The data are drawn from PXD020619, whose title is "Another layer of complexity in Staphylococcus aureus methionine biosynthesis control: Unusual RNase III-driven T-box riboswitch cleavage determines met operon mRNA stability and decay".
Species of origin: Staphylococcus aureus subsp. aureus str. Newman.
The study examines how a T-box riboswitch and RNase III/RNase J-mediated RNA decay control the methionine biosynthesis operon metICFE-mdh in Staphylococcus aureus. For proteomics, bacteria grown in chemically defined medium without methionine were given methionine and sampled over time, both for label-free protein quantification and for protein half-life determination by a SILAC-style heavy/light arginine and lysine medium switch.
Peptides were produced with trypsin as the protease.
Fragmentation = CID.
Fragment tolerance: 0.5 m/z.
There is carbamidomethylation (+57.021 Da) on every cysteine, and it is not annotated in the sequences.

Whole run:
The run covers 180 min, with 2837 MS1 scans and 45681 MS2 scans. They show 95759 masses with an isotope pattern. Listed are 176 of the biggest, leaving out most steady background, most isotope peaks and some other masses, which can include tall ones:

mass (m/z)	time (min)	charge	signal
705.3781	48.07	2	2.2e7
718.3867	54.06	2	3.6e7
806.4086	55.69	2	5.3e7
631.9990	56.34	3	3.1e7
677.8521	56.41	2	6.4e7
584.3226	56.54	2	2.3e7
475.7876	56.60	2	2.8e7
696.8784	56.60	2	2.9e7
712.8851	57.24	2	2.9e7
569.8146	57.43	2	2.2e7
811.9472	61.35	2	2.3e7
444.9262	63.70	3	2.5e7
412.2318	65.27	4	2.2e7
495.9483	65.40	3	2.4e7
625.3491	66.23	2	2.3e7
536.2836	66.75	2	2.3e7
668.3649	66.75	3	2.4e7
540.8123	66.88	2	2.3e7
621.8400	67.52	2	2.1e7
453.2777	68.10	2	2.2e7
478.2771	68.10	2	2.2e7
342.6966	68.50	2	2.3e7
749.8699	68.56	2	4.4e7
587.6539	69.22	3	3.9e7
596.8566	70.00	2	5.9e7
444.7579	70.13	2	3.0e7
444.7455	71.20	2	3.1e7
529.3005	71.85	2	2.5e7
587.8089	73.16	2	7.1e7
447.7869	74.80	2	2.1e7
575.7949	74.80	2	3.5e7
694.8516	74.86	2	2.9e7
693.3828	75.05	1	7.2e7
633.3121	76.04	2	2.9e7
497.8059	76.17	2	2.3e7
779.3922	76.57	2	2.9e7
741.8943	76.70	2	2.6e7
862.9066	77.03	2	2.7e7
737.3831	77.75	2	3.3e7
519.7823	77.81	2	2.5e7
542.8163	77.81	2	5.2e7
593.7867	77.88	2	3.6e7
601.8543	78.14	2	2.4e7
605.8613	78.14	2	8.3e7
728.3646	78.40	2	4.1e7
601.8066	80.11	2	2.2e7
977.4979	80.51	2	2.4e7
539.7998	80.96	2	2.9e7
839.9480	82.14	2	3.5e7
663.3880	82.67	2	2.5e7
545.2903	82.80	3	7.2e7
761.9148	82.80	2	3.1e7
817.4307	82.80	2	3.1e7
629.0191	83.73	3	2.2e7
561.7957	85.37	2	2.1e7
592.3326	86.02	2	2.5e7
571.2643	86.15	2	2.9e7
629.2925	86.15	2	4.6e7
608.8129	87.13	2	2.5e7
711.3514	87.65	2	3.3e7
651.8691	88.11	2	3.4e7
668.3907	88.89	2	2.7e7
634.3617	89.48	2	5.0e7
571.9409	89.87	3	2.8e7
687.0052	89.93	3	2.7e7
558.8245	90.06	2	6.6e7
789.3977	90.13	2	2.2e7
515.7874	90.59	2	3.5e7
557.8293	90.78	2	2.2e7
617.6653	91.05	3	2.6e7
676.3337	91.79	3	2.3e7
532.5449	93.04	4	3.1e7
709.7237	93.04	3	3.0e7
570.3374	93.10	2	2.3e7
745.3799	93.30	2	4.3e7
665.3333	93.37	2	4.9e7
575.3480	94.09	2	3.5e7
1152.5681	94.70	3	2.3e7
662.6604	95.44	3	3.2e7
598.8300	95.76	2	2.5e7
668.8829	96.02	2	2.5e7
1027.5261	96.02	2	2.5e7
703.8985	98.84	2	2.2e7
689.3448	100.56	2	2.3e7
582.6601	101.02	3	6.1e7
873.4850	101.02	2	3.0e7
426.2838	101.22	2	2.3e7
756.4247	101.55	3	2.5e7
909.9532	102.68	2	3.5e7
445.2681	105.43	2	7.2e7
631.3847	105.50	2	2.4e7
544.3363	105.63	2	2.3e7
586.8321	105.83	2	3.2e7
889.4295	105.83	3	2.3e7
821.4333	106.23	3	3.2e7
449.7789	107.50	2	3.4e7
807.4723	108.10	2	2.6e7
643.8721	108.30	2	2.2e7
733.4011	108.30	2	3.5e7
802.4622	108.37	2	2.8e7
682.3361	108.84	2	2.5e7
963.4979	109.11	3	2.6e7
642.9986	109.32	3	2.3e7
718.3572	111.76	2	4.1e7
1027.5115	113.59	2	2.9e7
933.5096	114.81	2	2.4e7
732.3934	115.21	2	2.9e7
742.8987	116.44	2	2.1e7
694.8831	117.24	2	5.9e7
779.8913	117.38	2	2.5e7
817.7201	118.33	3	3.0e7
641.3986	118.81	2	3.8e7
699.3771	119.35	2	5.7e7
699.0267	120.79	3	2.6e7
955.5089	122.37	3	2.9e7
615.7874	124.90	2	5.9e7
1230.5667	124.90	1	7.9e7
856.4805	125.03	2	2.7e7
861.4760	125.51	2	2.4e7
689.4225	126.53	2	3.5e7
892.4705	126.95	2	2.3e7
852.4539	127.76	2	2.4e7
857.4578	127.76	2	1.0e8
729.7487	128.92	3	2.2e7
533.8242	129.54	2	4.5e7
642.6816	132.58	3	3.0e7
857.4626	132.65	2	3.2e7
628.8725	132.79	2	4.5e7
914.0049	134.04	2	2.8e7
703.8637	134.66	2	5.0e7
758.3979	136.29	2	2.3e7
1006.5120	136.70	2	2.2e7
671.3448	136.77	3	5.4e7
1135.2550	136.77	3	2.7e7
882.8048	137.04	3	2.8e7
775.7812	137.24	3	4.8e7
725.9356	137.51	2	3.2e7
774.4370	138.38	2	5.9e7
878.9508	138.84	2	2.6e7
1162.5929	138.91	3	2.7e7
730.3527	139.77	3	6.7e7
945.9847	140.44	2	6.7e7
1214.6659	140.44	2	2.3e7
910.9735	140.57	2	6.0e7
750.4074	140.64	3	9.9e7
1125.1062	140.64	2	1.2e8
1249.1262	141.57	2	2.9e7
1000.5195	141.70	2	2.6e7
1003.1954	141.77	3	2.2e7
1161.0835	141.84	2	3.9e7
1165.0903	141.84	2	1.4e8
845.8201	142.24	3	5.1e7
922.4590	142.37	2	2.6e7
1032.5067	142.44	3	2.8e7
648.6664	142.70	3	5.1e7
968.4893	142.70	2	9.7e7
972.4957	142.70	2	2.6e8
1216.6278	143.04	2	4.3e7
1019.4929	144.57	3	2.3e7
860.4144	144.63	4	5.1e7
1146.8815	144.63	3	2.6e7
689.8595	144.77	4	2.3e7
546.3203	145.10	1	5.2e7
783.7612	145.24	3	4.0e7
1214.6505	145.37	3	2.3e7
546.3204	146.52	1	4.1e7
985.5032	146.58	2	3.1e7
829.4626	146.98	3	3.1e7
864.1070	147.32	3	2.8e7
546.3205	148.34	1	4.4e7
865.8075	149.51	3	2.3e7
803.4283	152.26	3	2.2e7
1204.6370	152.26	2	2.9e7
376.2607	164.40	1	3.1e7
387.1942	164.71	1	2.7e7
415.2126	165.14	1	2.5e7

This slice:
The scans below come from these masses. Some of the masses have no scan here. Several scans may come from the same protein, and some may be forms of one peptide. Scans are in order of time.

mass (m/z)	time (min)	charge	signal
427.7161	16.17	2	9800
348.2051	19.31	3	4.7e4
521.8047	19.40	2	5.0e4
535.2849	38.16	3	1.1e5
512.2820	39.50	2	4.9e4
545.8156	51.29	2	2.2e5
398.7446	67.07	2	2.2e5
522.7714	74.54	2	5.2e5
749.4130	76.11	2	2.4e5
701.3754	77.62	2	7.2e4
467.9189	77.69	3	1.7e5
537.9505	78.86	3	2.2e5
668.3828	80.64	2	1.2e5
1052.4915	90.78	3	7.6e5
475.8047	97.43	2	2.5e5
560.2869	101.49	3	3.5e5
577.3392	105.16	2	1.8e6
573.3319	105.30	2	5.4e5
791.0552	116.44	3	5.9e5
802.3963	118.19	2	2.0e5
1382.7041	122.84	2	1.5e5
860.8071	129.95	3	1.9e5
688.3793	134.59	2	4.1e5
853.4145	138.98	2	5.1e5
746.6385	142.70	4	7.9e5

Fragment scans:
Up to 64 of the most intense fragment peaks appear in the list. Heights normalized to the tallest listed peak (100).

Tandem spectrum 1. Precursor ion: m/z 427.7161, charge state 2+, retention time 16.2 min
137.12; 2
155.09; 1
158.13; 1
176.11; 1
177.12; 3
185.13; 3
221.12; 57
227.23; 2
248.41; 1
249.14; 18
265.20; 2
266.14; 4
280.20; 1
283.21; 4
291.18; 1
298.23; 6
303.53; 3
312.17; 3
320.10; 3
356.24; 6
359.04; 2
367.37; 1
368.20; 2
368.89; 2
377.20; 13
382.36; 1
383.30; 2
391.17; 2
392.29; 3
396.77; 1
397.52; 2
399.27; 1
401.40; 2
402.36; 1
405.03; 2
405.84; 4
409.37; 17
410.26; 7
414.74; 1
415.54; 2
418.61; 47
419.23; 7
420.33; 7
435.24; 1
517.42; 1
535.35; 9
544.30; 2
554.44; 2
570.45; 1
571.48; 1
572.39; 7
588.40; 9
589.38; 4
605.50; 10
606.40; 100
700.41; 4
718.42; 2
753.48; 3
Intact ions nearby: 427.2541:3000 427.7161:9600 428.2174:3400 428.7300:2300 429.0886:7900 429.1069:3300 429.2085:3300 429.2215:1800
Leading candidate: TFADHQK[Label:13C(6)15N(2)] 99%
Source protein: DEAD-box ATP-dependent RNA helicase CshA (cshA, Q99SH6)
Ions assigned: 606.40 = y5; 221.12 = a2; 418.61 = p-H2O(2+); 249.14 = b2; 377.20 = y6(2+); 535.35 = y4; 588.40 = y5-H2O; 572.39 = b5; 420.33 = y3; 700.41 = b6; 266.14 = y2-NH3; 283.21 = y2; 320.10 = b3; 753.48 = y6; 544.30 = a5; 265.20 = y2-H2O

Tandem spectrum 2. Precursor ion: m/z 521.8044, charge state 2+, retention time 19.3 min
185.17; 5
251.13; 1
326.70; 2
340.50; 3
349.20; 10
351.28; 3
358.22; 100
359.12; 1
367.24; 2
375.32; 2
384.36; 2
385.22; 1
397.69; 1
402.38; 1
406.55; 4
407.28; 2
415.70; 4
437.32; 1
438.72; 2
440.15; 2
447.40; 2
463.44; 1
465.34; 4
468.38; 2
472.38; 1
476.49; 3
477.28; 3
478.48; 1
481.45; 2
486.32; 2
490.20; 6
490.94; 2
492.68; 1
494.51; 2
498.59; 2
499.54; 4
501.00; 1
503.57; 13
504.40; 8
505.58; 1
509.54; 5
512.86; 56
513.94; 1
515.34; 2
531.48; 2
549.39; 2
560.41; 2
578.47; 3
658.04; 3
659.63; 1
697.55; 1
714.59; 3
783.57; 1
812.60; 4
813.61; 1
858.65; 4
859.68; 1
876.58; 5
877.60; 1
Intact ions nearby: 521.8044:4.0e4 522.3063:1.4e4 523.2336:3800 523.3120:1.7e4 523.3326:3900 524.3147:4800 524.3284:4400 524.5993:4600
Leading candidate: VIDHLNR[Label:13C(6)15N(4)]R[Label:13C(6)15N(4)] 99%
Source protein: DEAD-box ATP-dependent RNA helicase CshA (cshA, Q99SH6)
Ions assigned: 358.22 = y5(2+); 512.86 = p-H2O(2+); 858.65 = b7; 812.60 = y6-H2O; 351.28 = y2; 813.61 = y6-H2O iso1; 859.68 = b7 iso1

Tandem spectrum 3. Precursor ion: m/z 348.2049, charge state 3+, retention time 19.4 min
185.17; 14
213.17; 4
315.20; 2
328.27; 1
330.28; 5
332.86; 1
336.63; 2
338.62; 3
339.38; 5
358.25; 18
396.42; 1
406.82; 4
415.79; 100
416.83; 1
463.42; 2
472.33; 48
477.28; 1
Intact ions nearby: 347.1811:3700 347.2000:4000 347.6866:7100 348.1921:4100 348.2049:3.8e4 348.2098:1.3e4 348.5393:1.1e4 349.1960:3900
Leading candidate: VIDHLNR[Label:13C(6)15N(4)]R[Label:13C(6)15N(4)] 98%
Source protein: DEAD-box ATP-dependent RNA helicase CshA (cshA, Q99SH6)
Ions assigned: 415.79 = y6(2+); 472.33 = y7(2+); 358.25 = y5(2+); 185.17 = y1; 213.17 = b2; 406.82 = y6-H2O(2+); 463.42 = y7-H2O(2+)

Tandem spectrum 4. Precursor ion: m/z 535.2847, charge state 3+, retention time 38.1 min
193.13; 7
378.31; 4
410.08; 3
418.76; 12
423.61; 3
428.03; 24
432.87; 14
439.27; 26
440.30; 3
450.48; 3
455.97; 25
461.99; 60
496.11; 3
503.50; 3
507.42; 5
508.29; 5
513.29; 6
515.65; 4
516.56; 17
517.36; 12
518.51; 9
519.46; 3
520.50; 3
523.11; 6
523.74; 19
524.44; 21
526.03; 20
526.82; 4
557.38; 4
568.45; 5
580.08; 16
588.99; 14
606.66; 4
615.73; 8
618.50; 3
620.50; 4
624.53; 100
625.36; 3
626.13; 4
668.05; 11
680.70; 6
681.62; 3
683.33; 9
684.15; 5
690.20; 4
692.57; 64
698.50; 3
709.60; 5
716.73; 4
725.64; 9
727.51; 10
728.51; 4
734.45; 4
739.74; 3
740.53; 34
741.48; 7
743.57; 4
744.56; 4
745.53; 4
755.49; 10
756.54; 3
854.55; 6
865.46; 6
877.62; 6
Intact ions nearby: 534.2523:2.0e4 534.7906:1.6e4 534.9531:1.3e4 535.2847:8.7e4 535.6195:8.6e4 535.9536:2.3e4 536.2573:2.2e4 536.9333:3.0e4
Leading candidate: GYK[Label:13C(6)15N(2)]AEGLHGDITQAK[Label:13C(6)15N(2)] 99%
Source protein: DEAD-box ATP-dependent RNA helicase CshA (cshA, Q99SH6)
Ions assigned: 624.53 = y12(2+); 692.57 = y13(2+); 740.53 = y7; 439.27 = y8(2+); 428.03 = b4; 524.44 = y10(2+); 516.56 = y14(3+); 580.08 = y11-H2O(2+); 432.87 = b8(2+); 588.99 = y11(2+); 727.51 = b7; 683.33 = y6; 725.64 = b14(2+); 193.13 = a2; 741.48 = y7 iso1; 877.62 = y8; 568.45 = y5; 557.38 = b5; 728.51 = b7 iso1

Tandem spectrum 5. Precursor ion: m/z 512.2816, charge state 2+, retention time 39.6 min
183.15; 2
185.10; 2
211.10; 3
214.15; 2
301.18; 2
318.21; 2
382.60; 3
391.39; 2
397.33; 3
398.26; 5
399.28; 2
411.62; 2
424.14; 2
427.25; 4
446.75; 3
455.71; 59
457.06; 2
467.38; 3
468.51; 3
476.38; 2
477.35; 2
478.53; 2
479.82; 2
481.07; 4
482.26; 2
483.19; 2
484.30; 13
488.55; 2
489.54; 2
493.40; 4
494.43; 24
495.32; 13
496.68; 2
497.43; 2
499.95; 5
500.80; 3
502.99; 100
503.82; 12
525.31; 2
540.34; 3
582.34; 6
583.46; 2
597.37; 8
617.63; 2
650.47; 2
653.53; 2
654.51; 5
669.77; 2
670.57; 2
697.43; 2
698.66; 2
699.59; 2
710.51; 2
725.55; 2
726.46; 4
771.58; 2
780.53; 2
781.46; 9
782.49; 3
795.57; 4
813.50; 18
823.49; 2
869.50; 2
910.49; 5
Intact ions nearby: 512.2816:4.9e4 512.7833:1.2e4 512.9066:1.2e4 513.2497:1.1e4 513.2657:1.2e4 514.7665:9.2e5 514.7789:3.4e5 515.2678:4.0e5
Leading candidate: LPSEISGGQK[Label:13C(6)15N(2)] 99%
Source protein: Putative hemin import ATP-binding protein HrtA (NWMN_0251, A0A0H3KAF4)
Ions assigned: 502.99 = p-H2O(2+); 455.71 = y9(2+); 813.50 = y8; 484.30 = y5; 597.37 = y6; 910.49 = y9; 726.46 = y7; 427.25 = b4; 397.33 = y4; 211.10 = b2; 540.34 = b5

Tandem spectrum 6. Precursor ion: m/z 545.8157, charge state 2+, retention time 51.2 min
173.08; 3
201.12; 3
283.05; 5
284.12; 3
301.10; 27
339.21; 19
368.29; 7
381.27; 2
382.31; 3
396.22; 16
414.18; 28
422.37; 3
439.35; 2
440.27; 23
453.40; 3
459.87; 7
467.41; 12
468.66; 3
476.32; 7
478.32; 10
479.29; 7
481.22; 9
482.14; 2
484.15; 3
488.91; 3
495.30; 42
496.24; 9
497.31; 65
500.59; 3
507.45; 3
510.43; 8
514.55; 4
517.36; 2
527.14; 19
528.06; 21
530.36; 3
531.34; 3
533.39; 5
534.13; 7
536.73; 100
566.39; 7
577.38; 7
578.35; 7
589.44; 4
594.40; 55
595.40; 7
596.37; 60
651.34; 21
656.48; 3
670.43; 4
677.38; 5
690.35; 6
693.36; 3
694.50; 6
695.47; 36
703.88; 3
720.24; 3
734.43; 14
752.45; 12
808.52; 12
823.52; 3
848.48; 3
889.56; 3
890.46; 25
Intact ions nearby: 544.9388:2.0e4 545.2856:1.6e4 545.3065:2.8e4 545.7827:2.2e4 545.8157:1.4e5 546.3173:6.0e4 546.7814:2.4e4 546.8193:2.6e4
Leading candidate: GPQIVVGTPGR[Label:13C(6)15N(4)] 99%
Source protein: DEAD-box ATP-dependent RNA helicase CshA (cshA, Q99SH6)
Ions assigned: 536.73 = p-H2O(2+); 497.31 = y5; 596.37 = y6; 594.40 = b6; 495.30 = b5; 695.47 = y7; 440.27 = y4; 651.34 = b7; 339.21 = y3; 396.22 = b4; 734.43 = b8-H2O; 752.45 = b8; 808.52 = y8; 478.32 = b5-NH3; 496.24 = b5 iso1; 595.40 = b6 iso1; 578.35 = y6-H2O; 566.39 = a6; 368.29 = a4; 577.38 = b6-NH3; 677.38 = y7-H2O; 889.56 = b10-NH3; 517.36 = y10(2+)

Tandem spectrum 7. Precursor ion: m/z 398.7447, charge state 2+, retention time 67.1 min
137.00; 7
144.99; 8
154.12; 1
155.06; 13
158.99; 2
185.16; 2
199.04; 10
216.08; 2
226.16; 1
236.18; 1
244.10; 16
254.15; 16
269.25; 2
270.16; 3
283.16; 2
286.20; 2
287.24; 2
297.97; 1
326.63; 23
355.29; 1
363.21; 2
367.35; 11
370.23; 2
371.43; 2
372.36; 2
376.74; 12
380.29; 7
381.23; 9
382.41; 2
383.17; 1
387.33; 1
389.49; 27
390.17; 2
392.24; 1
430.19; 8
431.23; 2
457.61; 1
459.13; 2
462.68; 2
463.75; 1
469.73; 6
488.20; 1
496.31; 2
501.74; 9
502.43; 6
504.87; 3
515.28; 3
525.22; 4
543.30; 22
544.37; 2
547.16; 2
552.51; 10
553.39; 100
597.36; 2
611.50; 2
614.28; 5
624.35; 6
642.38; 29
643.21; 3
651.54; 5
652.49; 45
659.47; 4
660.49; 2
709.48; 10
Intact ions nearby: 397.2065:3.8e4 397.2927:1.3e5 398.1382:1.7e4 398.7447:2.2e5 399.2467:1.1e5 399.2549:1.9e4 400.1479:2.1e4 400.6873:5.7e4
Leading candidate: SGVWLVK[Label:13C(6)15N(2)] 99%
Source protein: Probable malate:quinone oxidoreductase (mqo, A0A0H3KA63)
Ions assigned: 553.39 = y4; 652.49 = y5; 642.38 = b6; 326.63 = y5(2+); 543.30 = b5; 254.15 = y2; 244.10 = b3; 155.06 = y1; 367.35 = y3; 709.48 = y6; 144.99 = b2; 430.19 = b4; 624.35 = b6-H2O; 525.22 = b5-H2O; 515.28 = a5; 643.21 = b6 iso1; 431.23 = b4 iso1; 216.08 = a3; 544.37 = b5 iso1

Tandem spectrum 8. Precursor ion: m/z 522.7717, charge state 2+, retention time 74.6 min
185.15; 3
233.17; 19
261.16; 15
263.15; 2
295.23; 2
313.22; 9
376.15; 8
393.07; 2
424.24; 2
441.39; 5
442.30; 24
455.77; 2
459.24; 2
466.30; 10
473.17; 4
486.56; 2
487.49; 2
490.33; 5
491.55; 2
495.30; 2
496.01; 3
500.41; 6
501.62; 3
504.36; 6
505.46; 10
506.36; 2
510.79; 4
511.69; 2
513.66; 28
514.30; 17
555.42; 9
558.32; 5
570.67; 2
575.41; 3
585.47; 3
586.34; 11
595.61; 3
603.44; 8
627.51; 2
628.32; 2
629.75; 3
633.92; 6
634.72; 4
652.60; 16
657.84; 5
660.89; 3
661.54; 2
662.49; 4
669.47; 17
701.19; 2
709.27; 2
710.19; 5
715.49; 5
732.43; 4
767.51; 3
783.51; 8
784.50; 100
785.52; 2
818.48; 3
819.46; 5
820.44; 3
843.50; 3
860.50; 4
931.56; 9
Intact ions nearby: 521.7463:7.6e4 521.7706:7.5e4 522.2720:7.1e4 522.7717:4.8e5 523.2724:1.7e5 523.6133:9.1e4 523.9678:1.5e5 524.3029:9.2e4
Leading candidate: LFDNLEQR[Label:13C(6)15N(4)] 99%
Source protein: Probable malate:quinone oxidoreductase (mqo, A0A0H3KA63)
Ions assigned: 784.50 = y6; 513.66 = p-H2O(2+); 442.30 = y3; 233.17 = a2; 669.47 = y5; 261.16 = b2; 586.34 = b5-NH3; 466.30 = y7(2+); 313.22 = y2; 931.56 = y7; 555.42 = y4; 603.44 = b5; 715.49 = b6-NH3; 490.33 = b4; 732.43 = b6; 860.50 = b7; 767.51 = y6-NH3; 185.15 = y1; 575.41 = a5; 585.47 = b5-H2O; 843.50 = b7-NH3; 424.24 = y3-H2O; 295.23 = y2-H2O; 785.52 = y6 iso1

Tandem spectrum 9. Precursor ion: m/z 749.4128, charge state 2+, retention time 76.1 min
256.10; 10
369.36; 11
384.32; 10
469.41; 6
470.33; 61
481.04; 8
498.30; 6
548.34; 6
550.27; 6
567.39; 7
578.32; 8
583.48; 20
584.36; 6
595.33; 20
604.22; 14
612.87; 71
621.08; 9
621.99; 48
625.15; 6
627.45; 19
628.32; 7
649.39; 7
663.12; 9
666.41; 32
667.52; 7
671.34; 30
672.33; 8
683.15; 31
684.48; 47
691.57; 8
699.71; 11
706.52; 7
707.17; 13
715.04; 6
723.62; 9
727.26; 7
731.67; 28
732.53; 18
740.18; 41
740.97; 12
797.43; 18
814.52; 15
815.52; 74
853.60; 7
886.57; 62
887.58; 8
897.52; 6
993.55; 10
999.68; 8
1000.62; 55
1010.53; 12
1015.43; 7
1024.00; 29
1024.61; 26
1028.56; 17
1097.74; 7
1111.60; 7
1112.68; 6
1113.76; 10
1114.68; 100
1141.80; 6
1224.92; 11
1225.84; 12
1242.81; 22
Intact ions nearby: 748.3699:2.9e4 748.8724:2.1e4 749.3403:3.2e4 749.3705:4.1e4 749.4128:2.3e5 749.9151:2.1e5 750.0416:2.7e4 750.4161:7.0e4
Leading candidate: VGVQNNAMTITLTK[Label:13C(6)15N(2)] 99%
Source protein: Transcription-repair-coupling factor (mfd, Q99WA0)
Ions assigned: 1114.68 = y10; 815.52 = y7; 886.57 = y8; 470.33 = y4; 1000.62 = y9; 621.99 = y11(2+); 684.48 = y6; 740.18 = p-H2O(2+); 666.41 = b7-NH3 or y6-H2O; 671.34 = y12(2+); 1242.81 = y11; 583.48 = y5; 595.33 = b6-NH3; 797.43 = b8-NH3; 1028.56 = b10; 814.52 = b8; 1010.53 = b10-H2O; 369.36 = y3; 256.10 = y2 or b3; 384.32 = b4; 1111.60 = b11-H2O; 1097.74 = y10-NH3; 498.30 = b5; 897.52 = b9-H2O

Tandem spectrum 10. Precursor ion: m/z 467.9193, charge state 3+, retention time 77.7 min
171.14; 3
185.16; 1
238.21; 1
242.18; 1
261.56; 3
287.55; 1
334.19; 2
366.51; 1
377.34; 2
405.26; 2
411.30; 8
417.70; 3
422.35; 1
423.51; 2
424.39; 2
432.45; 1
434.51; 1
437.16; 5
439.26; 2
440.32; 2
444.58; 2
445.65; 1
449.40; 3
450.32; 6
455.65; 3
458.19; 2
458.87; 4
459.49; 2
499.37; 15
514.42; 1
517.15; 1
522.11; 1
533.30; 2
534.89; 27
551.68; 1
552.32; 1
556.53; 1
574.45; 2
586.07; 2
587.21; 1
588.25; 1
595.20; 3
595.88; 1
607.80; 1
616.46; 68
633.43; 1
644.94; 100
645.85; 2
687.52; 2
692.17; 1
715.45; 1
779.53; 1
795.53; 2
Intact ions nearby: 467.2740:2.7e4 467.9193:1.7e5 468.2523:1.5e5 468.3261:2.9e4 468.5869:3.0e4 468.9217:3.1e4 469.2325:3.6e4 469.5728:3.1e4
Leading candidate: IGYAYFLHPANK[Label:13C(6)15N(2)] 99%
Source protein: Transcription-repair-coupling factor (mfd, Q99WA0)
Ions assigned: 644.94 = y11(2+); 616.46 = y10(2+); 534.89 = y9(2+); 499.37 = y8(2+); 411.30 = y10(3+); 437.16 = y4; 417.70 = y7(2+); 171.14 = b2; 334.19 = b3; 574.45 = y5

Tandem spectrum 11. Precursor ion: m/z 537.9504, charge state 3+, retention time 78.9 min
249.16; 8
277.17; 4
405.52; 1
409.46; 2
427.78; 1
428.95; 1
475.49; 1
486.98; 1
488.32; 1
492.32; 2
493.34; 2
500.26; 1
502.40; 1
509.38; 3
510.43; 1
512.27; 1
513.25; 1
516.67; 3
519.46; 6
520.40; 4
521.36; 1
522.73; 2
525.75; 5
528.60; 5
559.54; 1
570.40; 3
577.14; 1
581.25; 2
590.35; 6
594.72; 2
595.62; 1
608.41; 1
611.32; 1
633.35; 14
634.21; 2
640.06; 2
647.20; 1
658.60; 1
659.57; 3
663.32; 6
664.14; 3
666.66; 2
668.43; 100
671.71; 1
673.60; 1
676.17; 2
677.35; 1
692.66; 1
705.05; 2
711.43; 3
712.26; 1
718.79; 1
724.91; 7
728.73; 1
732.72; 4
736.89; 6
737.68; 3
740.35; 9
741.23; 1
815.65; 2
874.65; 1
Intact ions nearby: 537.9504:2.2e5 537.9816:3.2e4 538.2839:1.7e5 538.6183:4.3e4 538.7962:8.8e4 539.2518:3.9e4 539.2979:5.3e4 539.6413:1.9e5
Leading candidate: YLGVETLEVGQTHR[Label:13C(6)15N(4)] 99%
Source protein: Transcription-repair-coupling factor (mfd, Q99WA0)
Ions assigned: 668.43 = y12(2+); 249.16 = a2; 724.91 = y13(2+); 663.32 = b6; 525.75 = y9(2+); 277.17 = b2; 664.14 = b6 iso1; 640.06 = y11(2+)

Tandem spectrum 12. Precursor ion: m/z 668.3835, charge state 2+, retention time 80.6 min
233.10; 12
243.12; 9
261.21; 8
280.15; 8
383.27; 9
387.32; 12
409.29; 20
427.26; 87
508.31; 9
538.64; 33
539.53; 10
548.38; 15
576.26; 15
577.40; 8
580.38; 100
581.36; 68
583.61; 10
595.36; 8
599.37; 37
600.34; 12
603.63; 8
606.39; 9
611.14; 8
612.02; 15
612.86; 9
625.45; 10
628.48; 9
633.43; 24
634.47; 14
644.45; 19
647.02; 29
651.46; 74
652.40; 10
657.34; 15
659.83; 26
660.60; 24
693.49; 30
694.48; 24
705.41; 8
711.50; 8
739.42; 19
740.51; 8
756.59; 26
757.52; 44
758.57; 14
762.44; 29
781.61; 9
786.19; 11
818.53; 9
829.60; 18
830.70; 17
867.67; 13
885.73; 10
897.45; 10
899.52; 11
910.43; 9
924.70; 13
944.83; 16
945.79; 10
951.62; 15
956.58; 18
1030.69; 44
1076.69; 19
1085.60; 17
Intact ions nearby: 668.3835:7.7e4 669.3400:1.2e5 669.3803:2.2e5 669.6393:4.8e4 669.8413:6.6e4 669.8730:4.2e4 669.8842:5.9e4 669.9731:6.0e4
Leading candidate: FIMDK[Label:13C(6)15N(2)]IPAVQR[Label:13C(6)15N(4)] 99%
Source protein: DEAD-box ATP-dependent RNA helicase CshA (cshA, Q99SH6)
Ions assigned: 580.38 = y5; 427.26 = b7(2+); 538.64 = y9(2+); 693.49 = y6; 756.59 = b6; 739.42 = b6-NH3; 829.60 = y7; 924.70 = b8; 625.45 = b5-H2O; 243.12 = b2-H2O; 740.51 = b6-NH3 iso1; 261.21 = b2

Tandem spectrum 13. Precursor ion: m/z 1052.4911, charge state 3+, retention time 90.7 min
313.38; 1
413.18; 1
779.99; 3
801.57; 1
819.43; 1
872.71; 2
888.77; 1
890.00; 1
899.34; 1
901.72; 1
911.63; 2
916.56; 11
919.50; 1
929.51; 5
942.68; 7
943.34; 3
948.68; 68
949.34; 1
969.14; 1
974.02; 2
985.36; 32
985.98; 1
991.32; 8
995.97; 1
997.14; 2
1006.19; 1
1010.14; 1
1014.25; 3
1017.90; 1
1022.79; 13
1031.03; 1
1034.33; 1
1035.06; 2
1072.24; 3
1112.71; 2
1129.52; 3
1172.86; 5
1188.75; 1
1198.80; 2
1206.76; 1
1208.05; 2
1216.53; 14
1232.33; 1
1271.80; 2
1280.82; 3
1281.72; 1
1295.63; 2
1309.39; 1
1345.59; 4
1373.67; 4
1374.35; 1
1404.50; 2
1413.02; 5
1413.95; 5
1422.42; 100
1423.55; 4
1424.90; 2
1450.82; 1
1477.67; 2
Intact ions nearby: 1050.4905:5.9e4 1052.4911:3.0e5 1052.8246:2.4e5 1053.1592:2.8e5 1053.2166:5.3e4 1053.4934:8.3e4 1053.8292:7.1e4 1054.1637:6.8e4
Leading candidate: LAQPGEESSNVWNNAGTGHSALCELNYTK[Label:13C(6)15N(2)] 99%
Source protein: Probable malate:quinone oxidoreductase (mqo, A0A0H3KA63)
Ions assigned: 1422.42 = y26(2+); 948.68 = y26(3+); 985.36 = y27-H2O(3+) or a10; 1216.53 = y22(2+); 1022.79 = y18(2+); 916.56 = y25(3+); 991.32 = y27(3+); 1172.86 = y21(2+); 929.51 = y17(2+); 1345.59 = y24(2+); 1373.67 = y25(2+); 1072.24 = y19(2+); 1280.82 = y23(2+); 1129.52 = y20(2+); 779.99 = y14(2+); 872.71 = y16(2+); 1112.71 = b11

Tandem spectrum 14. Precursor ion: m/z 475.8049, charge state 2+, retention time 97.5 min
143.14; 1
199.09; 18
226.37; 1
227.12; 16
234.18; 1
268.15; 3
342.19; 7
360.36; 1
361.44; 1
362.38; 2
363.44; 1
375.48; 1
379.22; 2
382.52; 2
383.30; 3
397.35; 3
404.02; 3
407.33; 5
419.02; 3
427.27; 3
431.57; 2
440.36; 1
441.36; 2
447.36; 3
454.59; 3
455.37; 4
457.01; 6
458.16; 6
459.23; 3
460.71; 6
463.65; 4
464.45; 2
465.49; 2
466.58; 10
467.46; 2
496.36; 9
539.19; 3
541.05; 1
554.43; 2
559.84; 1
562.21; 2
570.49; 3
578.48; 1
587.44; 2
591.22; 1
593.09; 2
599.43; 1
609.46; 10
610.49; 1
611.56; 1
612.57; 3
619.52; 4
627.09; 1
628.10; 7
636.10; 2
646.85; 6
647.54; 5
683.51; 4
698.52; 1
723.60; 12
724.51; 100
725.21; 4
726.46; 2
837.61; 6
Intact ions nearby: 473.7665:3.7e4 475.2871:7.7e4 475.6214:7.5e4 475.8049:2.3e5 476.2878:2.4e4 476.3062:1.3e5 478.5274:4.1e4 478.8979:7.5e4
Leading candidate: LLDIVEIK[Label:13C(6)15N(2)] 99%
Source protein: Transcription-repair-coupling factor (mfd, Q99WA0)
Ions assigned: 724.51 = y6; 199.09 = a2; 227.12 = b2; 466.58 = p-H2O(2+); 609.46 = y5; 496.36 = y4; 342.19 = b3; 837.61 = y7; 455.37 = b4; 683.51 = b6; 268.15 = y2; 397.35 = y3; 610.49 = y5 iso1

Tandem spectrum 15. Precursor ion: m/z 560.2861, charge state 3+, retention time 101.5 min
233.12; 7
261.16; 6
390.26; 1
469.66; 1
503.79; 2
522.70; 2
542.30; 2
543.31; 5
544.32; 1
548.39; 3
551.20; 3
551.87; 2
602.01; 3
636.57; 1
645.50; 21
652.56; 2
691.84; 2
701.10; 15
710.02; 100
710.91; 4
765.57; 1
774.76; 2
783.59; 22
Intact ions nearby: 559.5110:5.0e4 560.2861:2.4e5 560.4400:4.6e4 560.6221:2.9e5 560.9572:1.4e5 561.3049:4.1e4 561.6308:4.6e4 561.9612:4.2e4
Leading candidate: LFESTYFDHQILR[Label:13C(6)15N(4)] 99%
Source protein: Transcription-repair-coupling factor (mfd, Q99WA0)
Ions assigned: 710.02 = y11(2+); 783.59 = y12(2+); 645.50 = y10(2+); 701.10 = y11-H2O(2+); 233.12 = a2; 261.16 = b2; 602.01 = y9(2+); 551.20 = y8(2+); 542.30 = y8-H2O(2+)

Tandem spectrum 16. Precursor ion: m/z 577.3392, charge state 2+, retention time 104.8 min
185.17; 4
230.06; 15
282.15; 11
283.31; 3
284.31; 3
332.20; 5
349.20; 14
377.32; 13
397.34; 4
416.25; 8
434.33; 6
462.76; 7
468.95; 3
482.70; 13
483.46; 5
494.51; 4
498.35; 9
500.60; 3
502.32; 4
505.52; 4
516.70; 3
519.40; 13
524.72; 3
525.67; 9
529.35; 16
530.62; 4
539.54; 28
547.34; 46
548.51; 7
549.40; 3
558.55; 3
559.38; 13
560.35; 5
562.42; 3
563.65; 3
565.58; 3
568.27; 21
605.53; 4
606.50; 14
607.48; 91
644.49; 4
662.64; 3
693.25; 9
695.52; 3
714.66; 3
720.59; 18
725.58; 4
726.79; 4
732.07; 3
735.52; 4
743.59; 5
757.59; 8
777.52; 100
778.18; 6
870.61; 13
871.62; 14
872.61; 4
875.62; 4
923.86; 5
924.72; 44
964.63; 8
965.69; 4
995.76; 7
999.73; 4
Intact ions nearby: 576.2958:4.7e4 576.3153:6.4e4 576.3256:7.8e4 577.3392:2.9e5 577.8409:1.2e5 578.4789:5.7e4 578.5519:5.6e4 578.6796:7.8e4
Leading candidate: TGAFGIPLIEK[Label:13C(6)15N(2)] 99%
Source protein: DEAD-box ATP-dependent RNA helicase CshA (cshA, Q99SH6)
Ions assigned: 777.52 = y7; 607.48 = y5; 547.34 = b6; 924.72 = y8; 568.27 = p-H2O(2+); 720.59 = y6; 529.35 = b6-H2O; 230.06 = b3; 349.20 = a4; 870.61 = b9; 377.32 = b4; 519.40 = a6; 498.35 = y9(2+); 757.59 = b8; 416.25 = b5-H2O; 548.51 = b6 iso1; 995.76 = y9; 434.33 = b5; 999.73 = b10; 644.49 = b7; 397.34 = y3; 284.31 = y2

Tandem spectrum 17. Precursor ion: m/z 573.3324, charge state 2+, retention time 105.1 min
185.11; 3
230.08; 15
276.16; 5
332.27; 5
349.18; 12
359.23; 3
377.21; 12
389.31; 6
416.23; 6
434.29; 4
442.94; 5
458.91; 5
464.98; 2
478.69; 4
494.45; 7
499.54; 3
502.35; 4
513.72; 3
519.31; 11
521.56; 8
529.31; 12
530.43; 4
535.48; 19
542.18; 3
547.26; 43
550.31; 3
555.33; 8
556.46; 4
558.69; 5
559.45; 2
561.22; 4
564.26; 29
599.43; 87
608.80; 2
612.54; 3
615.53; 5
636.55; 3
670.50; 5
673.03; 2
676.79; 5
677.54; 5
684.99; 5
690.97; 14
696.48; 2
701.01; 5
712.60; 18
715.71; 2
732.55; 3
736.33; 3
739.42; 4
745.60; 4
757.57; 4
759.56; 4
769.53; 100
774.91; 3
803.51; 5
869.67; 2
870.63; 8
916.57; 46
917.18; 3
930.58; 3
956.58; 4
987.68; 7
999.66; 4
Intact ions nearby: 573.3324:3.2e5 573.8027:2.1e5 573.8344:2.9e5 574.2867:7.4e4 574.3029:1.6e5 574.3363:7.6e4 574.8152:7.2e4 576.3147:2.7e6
Compared with scan 16, the neutral mass is about 8.01 Da lighter. Shared peaks include that scan's b3, b4, b5, b6, b8, b9 and b10. Shifted by that mass: scan 16's y2 to 276.16, y3 to 389.31, y5 to 599.43, y6 to 712.60, y7 to 769.53.
Leading candidate: TGAFGIPLIEK 99%
Source protein: DEAD-box ATP-dependent RNA helicase CshA (cshA, Q99SH6)
Ions assigned: 769.53 = y7; 599.43 = y5; 916.57 = y8; 547.26 = b6; 564.26 = p-H2O(2+); 712.60 = y6; 230.08 = b3; 349.18 = a4; 377.21 = b4; 529.31 = b6-H2O; 519.31 = a6; 870.63 = b9; 987.68 = y9; 416.23 = b5-H2O; 389.31 = y3; 276.16 = y2; 530.43 = b6-H2O iso1; 999.66 = b10; 434.29 = b5; 502.35 = y4; 739.42 = b8-H2O; 757.57 = b8; 359.23 = b4-H2O

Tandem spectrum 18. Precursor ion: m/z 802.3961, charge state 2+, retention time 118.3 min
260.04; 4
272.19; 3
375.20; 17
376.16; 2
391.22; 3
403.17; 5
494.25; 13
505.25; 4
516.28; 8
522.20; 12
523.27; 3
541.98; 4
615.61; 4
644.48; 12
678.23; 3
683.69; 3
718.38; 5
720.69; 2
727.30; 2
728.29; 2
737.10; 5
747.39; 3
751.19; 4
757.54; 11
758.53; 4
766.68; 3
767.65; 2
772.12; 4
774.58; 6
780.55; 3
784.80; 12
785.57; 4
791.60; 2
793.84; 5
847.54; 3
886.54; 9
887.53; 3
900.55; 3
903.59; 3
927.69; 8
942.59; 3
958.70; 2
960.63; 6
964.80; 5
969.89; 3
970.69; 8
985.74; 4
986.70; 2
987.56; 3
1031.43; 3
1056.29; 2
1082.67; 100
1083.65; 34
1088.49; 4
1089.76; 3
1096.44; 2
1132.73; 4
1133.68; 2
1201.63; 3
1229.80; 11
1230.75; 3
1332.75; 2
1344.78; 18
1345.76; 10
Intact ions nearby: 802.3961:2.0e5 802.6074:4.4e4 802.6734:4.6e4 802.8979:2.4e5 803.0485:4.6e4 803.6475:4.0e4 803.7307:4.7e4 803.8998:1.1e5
Leading candidate: MQDFPVEIQLMSR[Label:13C(6)15N(4)] 99%
Source protein: Transcription-repair-coupling factor (mfd, Q99WA0)
Ions assigned: 1082.67 = y9; 1083.65 = y9 iso1; 1344.78 = y11; 375.20 = b3; 494.25 = a4; 522.20 = b4; 644.48 = y5; 1229.80 = y10; 757.54 = y6; 1345.76 = y11 iso1; 886.54 = y7; 516.28 = y4; 960.63 = b8; 737.10 = y12(2+); 718.38 = b6; 403.17 = y3; 985.74 = y8; 260.04 = b2; 505.25 = b4-NH3; 1088.49 = b9; 758.53 = y6 iso1; 541.98 = y9(2+); 847.54 = b7; 887.53 = y7 iso1; 1230.75 = y10 iso1; 523.27 = b4 iso1; 942.59 = b8-H2O; 1201.63 = b10; 272.19 = y2; 376.16 = b3 iso1; 1332.75 = b11; 986.70 = y8 iso1

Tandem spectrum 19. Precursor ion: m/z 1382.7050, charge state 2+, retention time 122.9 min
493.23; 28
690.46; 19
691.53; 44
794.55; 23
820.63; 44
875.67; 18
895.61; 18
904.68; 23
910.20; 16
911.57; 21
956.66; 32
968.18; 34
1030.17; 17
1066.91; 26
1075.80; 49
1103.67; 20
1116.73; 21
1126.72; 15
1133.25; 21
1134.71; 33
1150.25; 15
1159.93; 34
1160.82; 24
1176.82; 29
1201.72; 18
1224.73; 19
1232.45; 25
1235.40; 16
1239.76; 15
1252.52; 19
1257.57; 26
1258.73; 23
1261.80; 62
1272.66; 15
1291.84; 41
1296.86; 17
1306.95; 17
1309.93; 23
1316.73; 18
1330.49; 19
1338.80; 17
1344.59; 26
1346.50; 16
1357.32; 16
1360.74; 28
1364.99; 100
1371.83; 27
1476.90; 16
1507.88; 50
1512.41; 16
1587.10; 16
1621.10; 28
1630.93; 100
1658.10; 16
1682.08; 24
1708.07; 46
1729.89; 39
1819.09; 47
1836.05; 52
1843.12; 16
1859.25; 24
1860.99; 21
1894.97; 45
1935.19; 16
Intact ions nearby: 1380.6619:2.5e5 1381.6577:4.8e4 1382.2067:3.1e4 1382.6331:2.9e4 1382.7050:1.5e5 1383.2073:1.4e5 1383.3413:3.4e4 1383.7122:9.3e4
Leading candidate: ELGISDNTVQSLESMGFK[Label:13C(6)15N(2)]EPTPIQK[Label:13C(6)15N(2)] 99%
Source protein: DEAD-box ATP-dependent RNA helicase CshA (cshA, Q99SH6)
Ions assigned: 1261.80 = y23(2+); 1836.05 = y16; 1507.88 = y13; 1075.80 = y19(2+); 1708.07 = y15; 691.53 = y6; 820.63 = y7; 1291.84 = y11; 968.18 = y17(2+); 956.66 = y8; 1176.82 = y21(2+); 1360.74 = y12-H2O; 493.23 = y4; 1621.10 = y14; 1257.57 = b12; 1258.73 = b12 iso1; 1133.25 = y20(2+); 911.57 = b9-H2O; 1116.73 = a11; 1103.67 = y9; 1935.19 = y17; 1126.72 = b11-H2O; 1239.76 = b12-H2O

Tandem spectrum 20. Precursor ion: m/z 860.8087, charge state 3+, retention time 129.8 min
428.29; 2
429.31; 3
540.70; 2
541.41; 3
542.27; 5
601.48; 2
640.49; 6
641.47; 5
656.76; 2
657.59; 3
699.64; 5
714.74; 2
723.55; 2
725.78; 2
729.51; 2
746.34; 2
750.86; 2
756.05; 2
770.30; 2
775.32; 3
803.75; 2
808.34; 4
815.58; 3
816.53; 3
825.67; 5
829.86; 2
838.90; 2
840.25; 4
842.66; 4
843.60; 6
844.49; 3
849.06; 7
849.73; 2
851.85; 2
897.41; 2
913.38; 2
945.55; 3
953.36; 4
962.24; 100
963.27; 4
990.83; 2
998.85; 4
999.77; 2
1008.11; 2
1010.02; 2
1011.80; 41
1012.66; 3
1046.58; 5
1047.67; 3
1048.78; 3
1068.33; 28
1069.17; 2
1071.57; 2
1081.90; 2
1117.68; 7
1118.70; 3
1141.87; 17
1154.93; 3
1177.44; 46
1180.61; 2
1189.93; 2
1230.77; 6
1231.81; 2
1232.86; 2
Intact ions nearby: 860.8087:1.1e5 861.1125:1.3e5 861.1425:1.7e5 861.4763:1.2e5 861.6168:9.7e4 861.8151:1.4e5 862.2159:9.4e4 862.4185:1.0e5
Leading candidate: QVAFLVPTTILAQQHYETLIER[Label:13C(6)15N(4)] 99%
Source protein: Transcription-repair-coupling factor (mfd, Q99WA0)
Ions assigned: 962.24 = y16(2+); 1177.44 = y20(2+); 1011.80 = y17(2+); 1068.33 = y18(2+); 1141.87 = y19(2+); 770.30 = y6

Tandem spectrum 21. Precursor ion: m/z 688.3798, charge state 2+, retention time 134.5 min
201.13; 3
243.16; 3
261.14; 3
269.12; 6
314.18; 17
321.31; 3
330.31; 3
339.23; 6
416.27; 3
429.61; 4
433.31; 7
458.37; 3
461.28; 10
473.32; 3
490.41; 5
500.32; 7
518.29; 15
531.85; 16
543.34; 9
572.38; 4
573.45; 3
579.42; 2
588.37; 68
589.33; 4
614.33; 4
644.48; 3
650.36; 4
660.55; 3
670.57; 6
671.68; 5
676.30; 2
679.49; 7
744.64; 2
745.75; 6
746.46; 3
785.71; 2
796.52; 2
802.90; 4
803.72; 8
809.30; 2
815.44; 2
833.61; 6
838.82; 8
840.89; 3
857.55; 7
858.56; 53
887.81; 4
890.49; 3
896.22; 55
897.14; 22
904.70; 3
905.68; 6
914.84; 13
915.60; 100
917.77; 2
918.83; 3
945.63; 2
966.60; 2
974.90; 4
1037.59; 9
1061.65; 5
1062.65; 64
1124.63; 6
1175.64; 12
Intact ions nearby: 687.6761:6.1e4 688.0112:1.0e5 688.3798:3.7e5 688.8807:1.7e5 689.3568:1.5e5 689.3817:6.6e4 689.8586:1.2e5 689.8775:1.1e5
Leading candidate: SLLFGPFAGFSPK[Label:13C(6)15N(2)] 99%
Source protein: Probable malate:quinone oxidoreductase (mqo, A0A0H3KA63)
Ions assigned: 915.60 = y9; 588.37 = y11(2+); 1062.65 = y10; 858.56 = y8; 314.18 = b3; 531.85 = y10(2+); 518.29 = b5; 1175.64 = y11; 461.28 = b4; 1037.59 = b10; 543.34 = y5; 679.49 = p-H2O(2+); 500.32 = b5-H2O; 433.31 = a4; 339.23 = y3; 833.61 = b8; 1124.63 = b11; 490.41 = a5; 614.33 = y6; 458.37 = y9(2+); 201.13 = b2; 321.31 = y3-H2O; 890.49 = b9; 815.44 = b8-H2O

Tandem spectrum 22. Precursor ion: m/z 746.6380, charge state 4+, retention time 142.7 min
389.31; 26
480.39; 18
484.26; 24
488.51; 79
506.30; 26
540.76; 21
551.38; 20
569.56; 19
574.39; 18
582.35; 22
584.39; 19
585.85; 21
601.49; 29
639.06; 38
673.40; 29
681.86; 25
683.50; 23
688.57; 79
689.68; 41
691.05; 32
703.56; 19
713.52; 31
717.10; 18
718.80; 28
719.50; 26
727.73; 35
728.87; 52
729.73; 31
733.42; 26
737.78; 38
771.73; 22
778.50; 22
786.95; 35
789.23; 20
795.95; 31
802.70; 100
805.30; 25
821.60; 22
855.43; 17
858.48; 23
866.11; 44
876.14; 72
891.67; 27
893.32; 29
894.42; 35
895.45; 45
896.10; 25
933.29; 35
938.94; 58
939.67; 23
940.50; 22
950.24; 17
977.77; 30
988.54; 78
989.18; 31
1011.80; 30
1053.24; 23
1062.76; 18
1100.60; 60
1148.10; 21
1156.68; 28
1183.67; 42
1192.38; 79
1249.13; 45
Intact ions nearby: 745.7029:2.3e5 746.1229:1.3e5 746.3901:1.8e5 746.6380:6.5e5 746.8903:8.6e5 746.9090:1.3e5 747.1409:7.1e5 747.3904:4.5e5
Leading candidate: ELEK[Label:13C(6)15N(2)]FDTFTNFLDVHQPELAIVFGR[Label:13C(6)15N(4)] 90%
Source protein: DEAD-box ATP-dependent RNA helicase CshA (cshA, Q99SH6)
Ions assigned: 802.70 = y14(2+); 688.57 = y12(2+); 488.51 = y4; 1192.38 = b20(2+); 876.14 = y15(2+); 1249.13 = b21(2+); 866.11 = b22(3+); 639.06 = y11(2+); 933.29 = y16(2+); 691.05 = b11(2+) or b17(3+); 1011.80 = y9; 601.49 = y5; 389.31 = y3; 506.30 = y9(2+); 805.30 = b13(2+); 584.39 = y5-NH3 or y15(3+)

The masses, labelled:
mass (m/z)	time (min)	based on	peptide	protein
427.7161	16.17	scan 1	TFADHQK[Label:13C(6)15N(2)]	cshA
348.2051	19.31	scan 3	VIDHLNR[Label:13C(6)15N(4)]R[Label:13C(6)15N(4)]	cshA
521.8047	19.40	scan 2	VIDHLNR[Label:13C(6)15N(4)]R[Label:13C(6)15N(4)]	cshA
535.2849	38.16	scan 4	GYK[Label:13C(6)15N(2)]AEGLHGDITQAK[Label:13C(6)15N(2)]	cshA
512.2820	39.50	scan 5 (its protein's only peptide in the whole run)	LPSEISGGQK[Label:13C(6)15N(2)]	Putative hemin import ATP-binding protein HrtA (A0A0H3KAF4) (rests on one peptide)
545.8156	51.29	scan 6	GPQIVVGTPGR[Label:13C(6)15N(4)]	cshA
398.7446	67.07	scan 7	SGVWLVK[Label:13C(6)15N(2)]	mqo
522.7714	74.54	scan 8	LFDNLEQR[Label:13C(6)15N(4)]	mqo
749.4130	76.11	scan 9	VGVQNNAMTITLTK[Label:13C(6)15N(2)]	mfd
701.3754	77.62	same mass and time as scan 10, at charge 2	IGYAYFLHPANK[Label:13C(6)15N(2)]	mfd
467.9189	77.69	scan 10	IGYAYFLHPANK[Label:13C(6)15N(2)]	mfd
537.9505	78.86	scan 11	YLGVETLEVGQTHR[Label:13C(6)15N(4)]	mfd
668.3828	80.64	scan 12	FIMDK[Label:13C(6)15N(2)]IPAVQR[Label:13C(6)15N(4)]	cshA
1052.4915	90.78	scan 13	LAQPGEESSNVWNNAGTGHSALCELNYTK[Label:13C(6)15N(2)]	mqo
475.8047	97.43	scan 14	LLDIVEIK[Label:13C(6)15N(2)]	mfd
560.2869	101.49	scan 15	LFESTYFDHQILR[Label:13C(6)15N(4)]	mfd
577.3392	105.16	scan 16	TGAFGIPLIEK[Label:13C(6)15N(2)]	cshA
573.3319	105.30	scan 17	TGAFGIPLIEK	cshA
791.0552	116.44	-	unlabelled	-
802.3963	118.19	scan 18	MQDFPVEIQLMSR[Label:13C(6)15N(4)]	mfd
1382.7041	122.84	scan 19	ELGISDNTVQSLESMGFK[Label:13C(6)15N(2)]EPTPIQK[Label:13C(6)15N(2)]	cshA
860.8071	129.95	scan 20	QVAFLVPTTILAQQHYETLIER[Label:13C(6)15N(4)]	mfd
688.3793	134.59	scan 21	SLLFGPFAGFSPK[Label:13C(6)15N(2)]	mqo
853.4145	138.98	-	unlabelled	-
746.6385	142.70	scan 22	ELEK[Label:13C(6)15N(2)]FDTFTNFLDVHQPELAIVFGR[Label:13C(6)15N(4)]	cshA

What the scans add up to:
- Scans 1, 2, 3, 4, 6, 12, 16, 17, 19 and 22: 8 peptides of DEAD-box ATP-dependent RNA helicase CshA (cshA, Q99SH6). These scans cover residues 6-30, 53-63, 119-137, 166-176, 224-248, 264-278 and 500-506 of its 506 residues.
- Scans 7, 8, 13 and 21: 4 peptides of Probable malate:quinone oxidoreductase (mqo, A0A0H3KA63). These scans cover residues 60-88, 210-217, 235-241 and 332-344 of its 511 residues.
- Scans 9, 10, 11, 14, 15, 18 and 20: 7 peptides of Transcription-repair-coupling factor (mfd, Q99WA0). These scans cover residues 268-280, 511-524, 669-703, 927-938, 1075-1082 and 1130-1143 of its 1168 residues.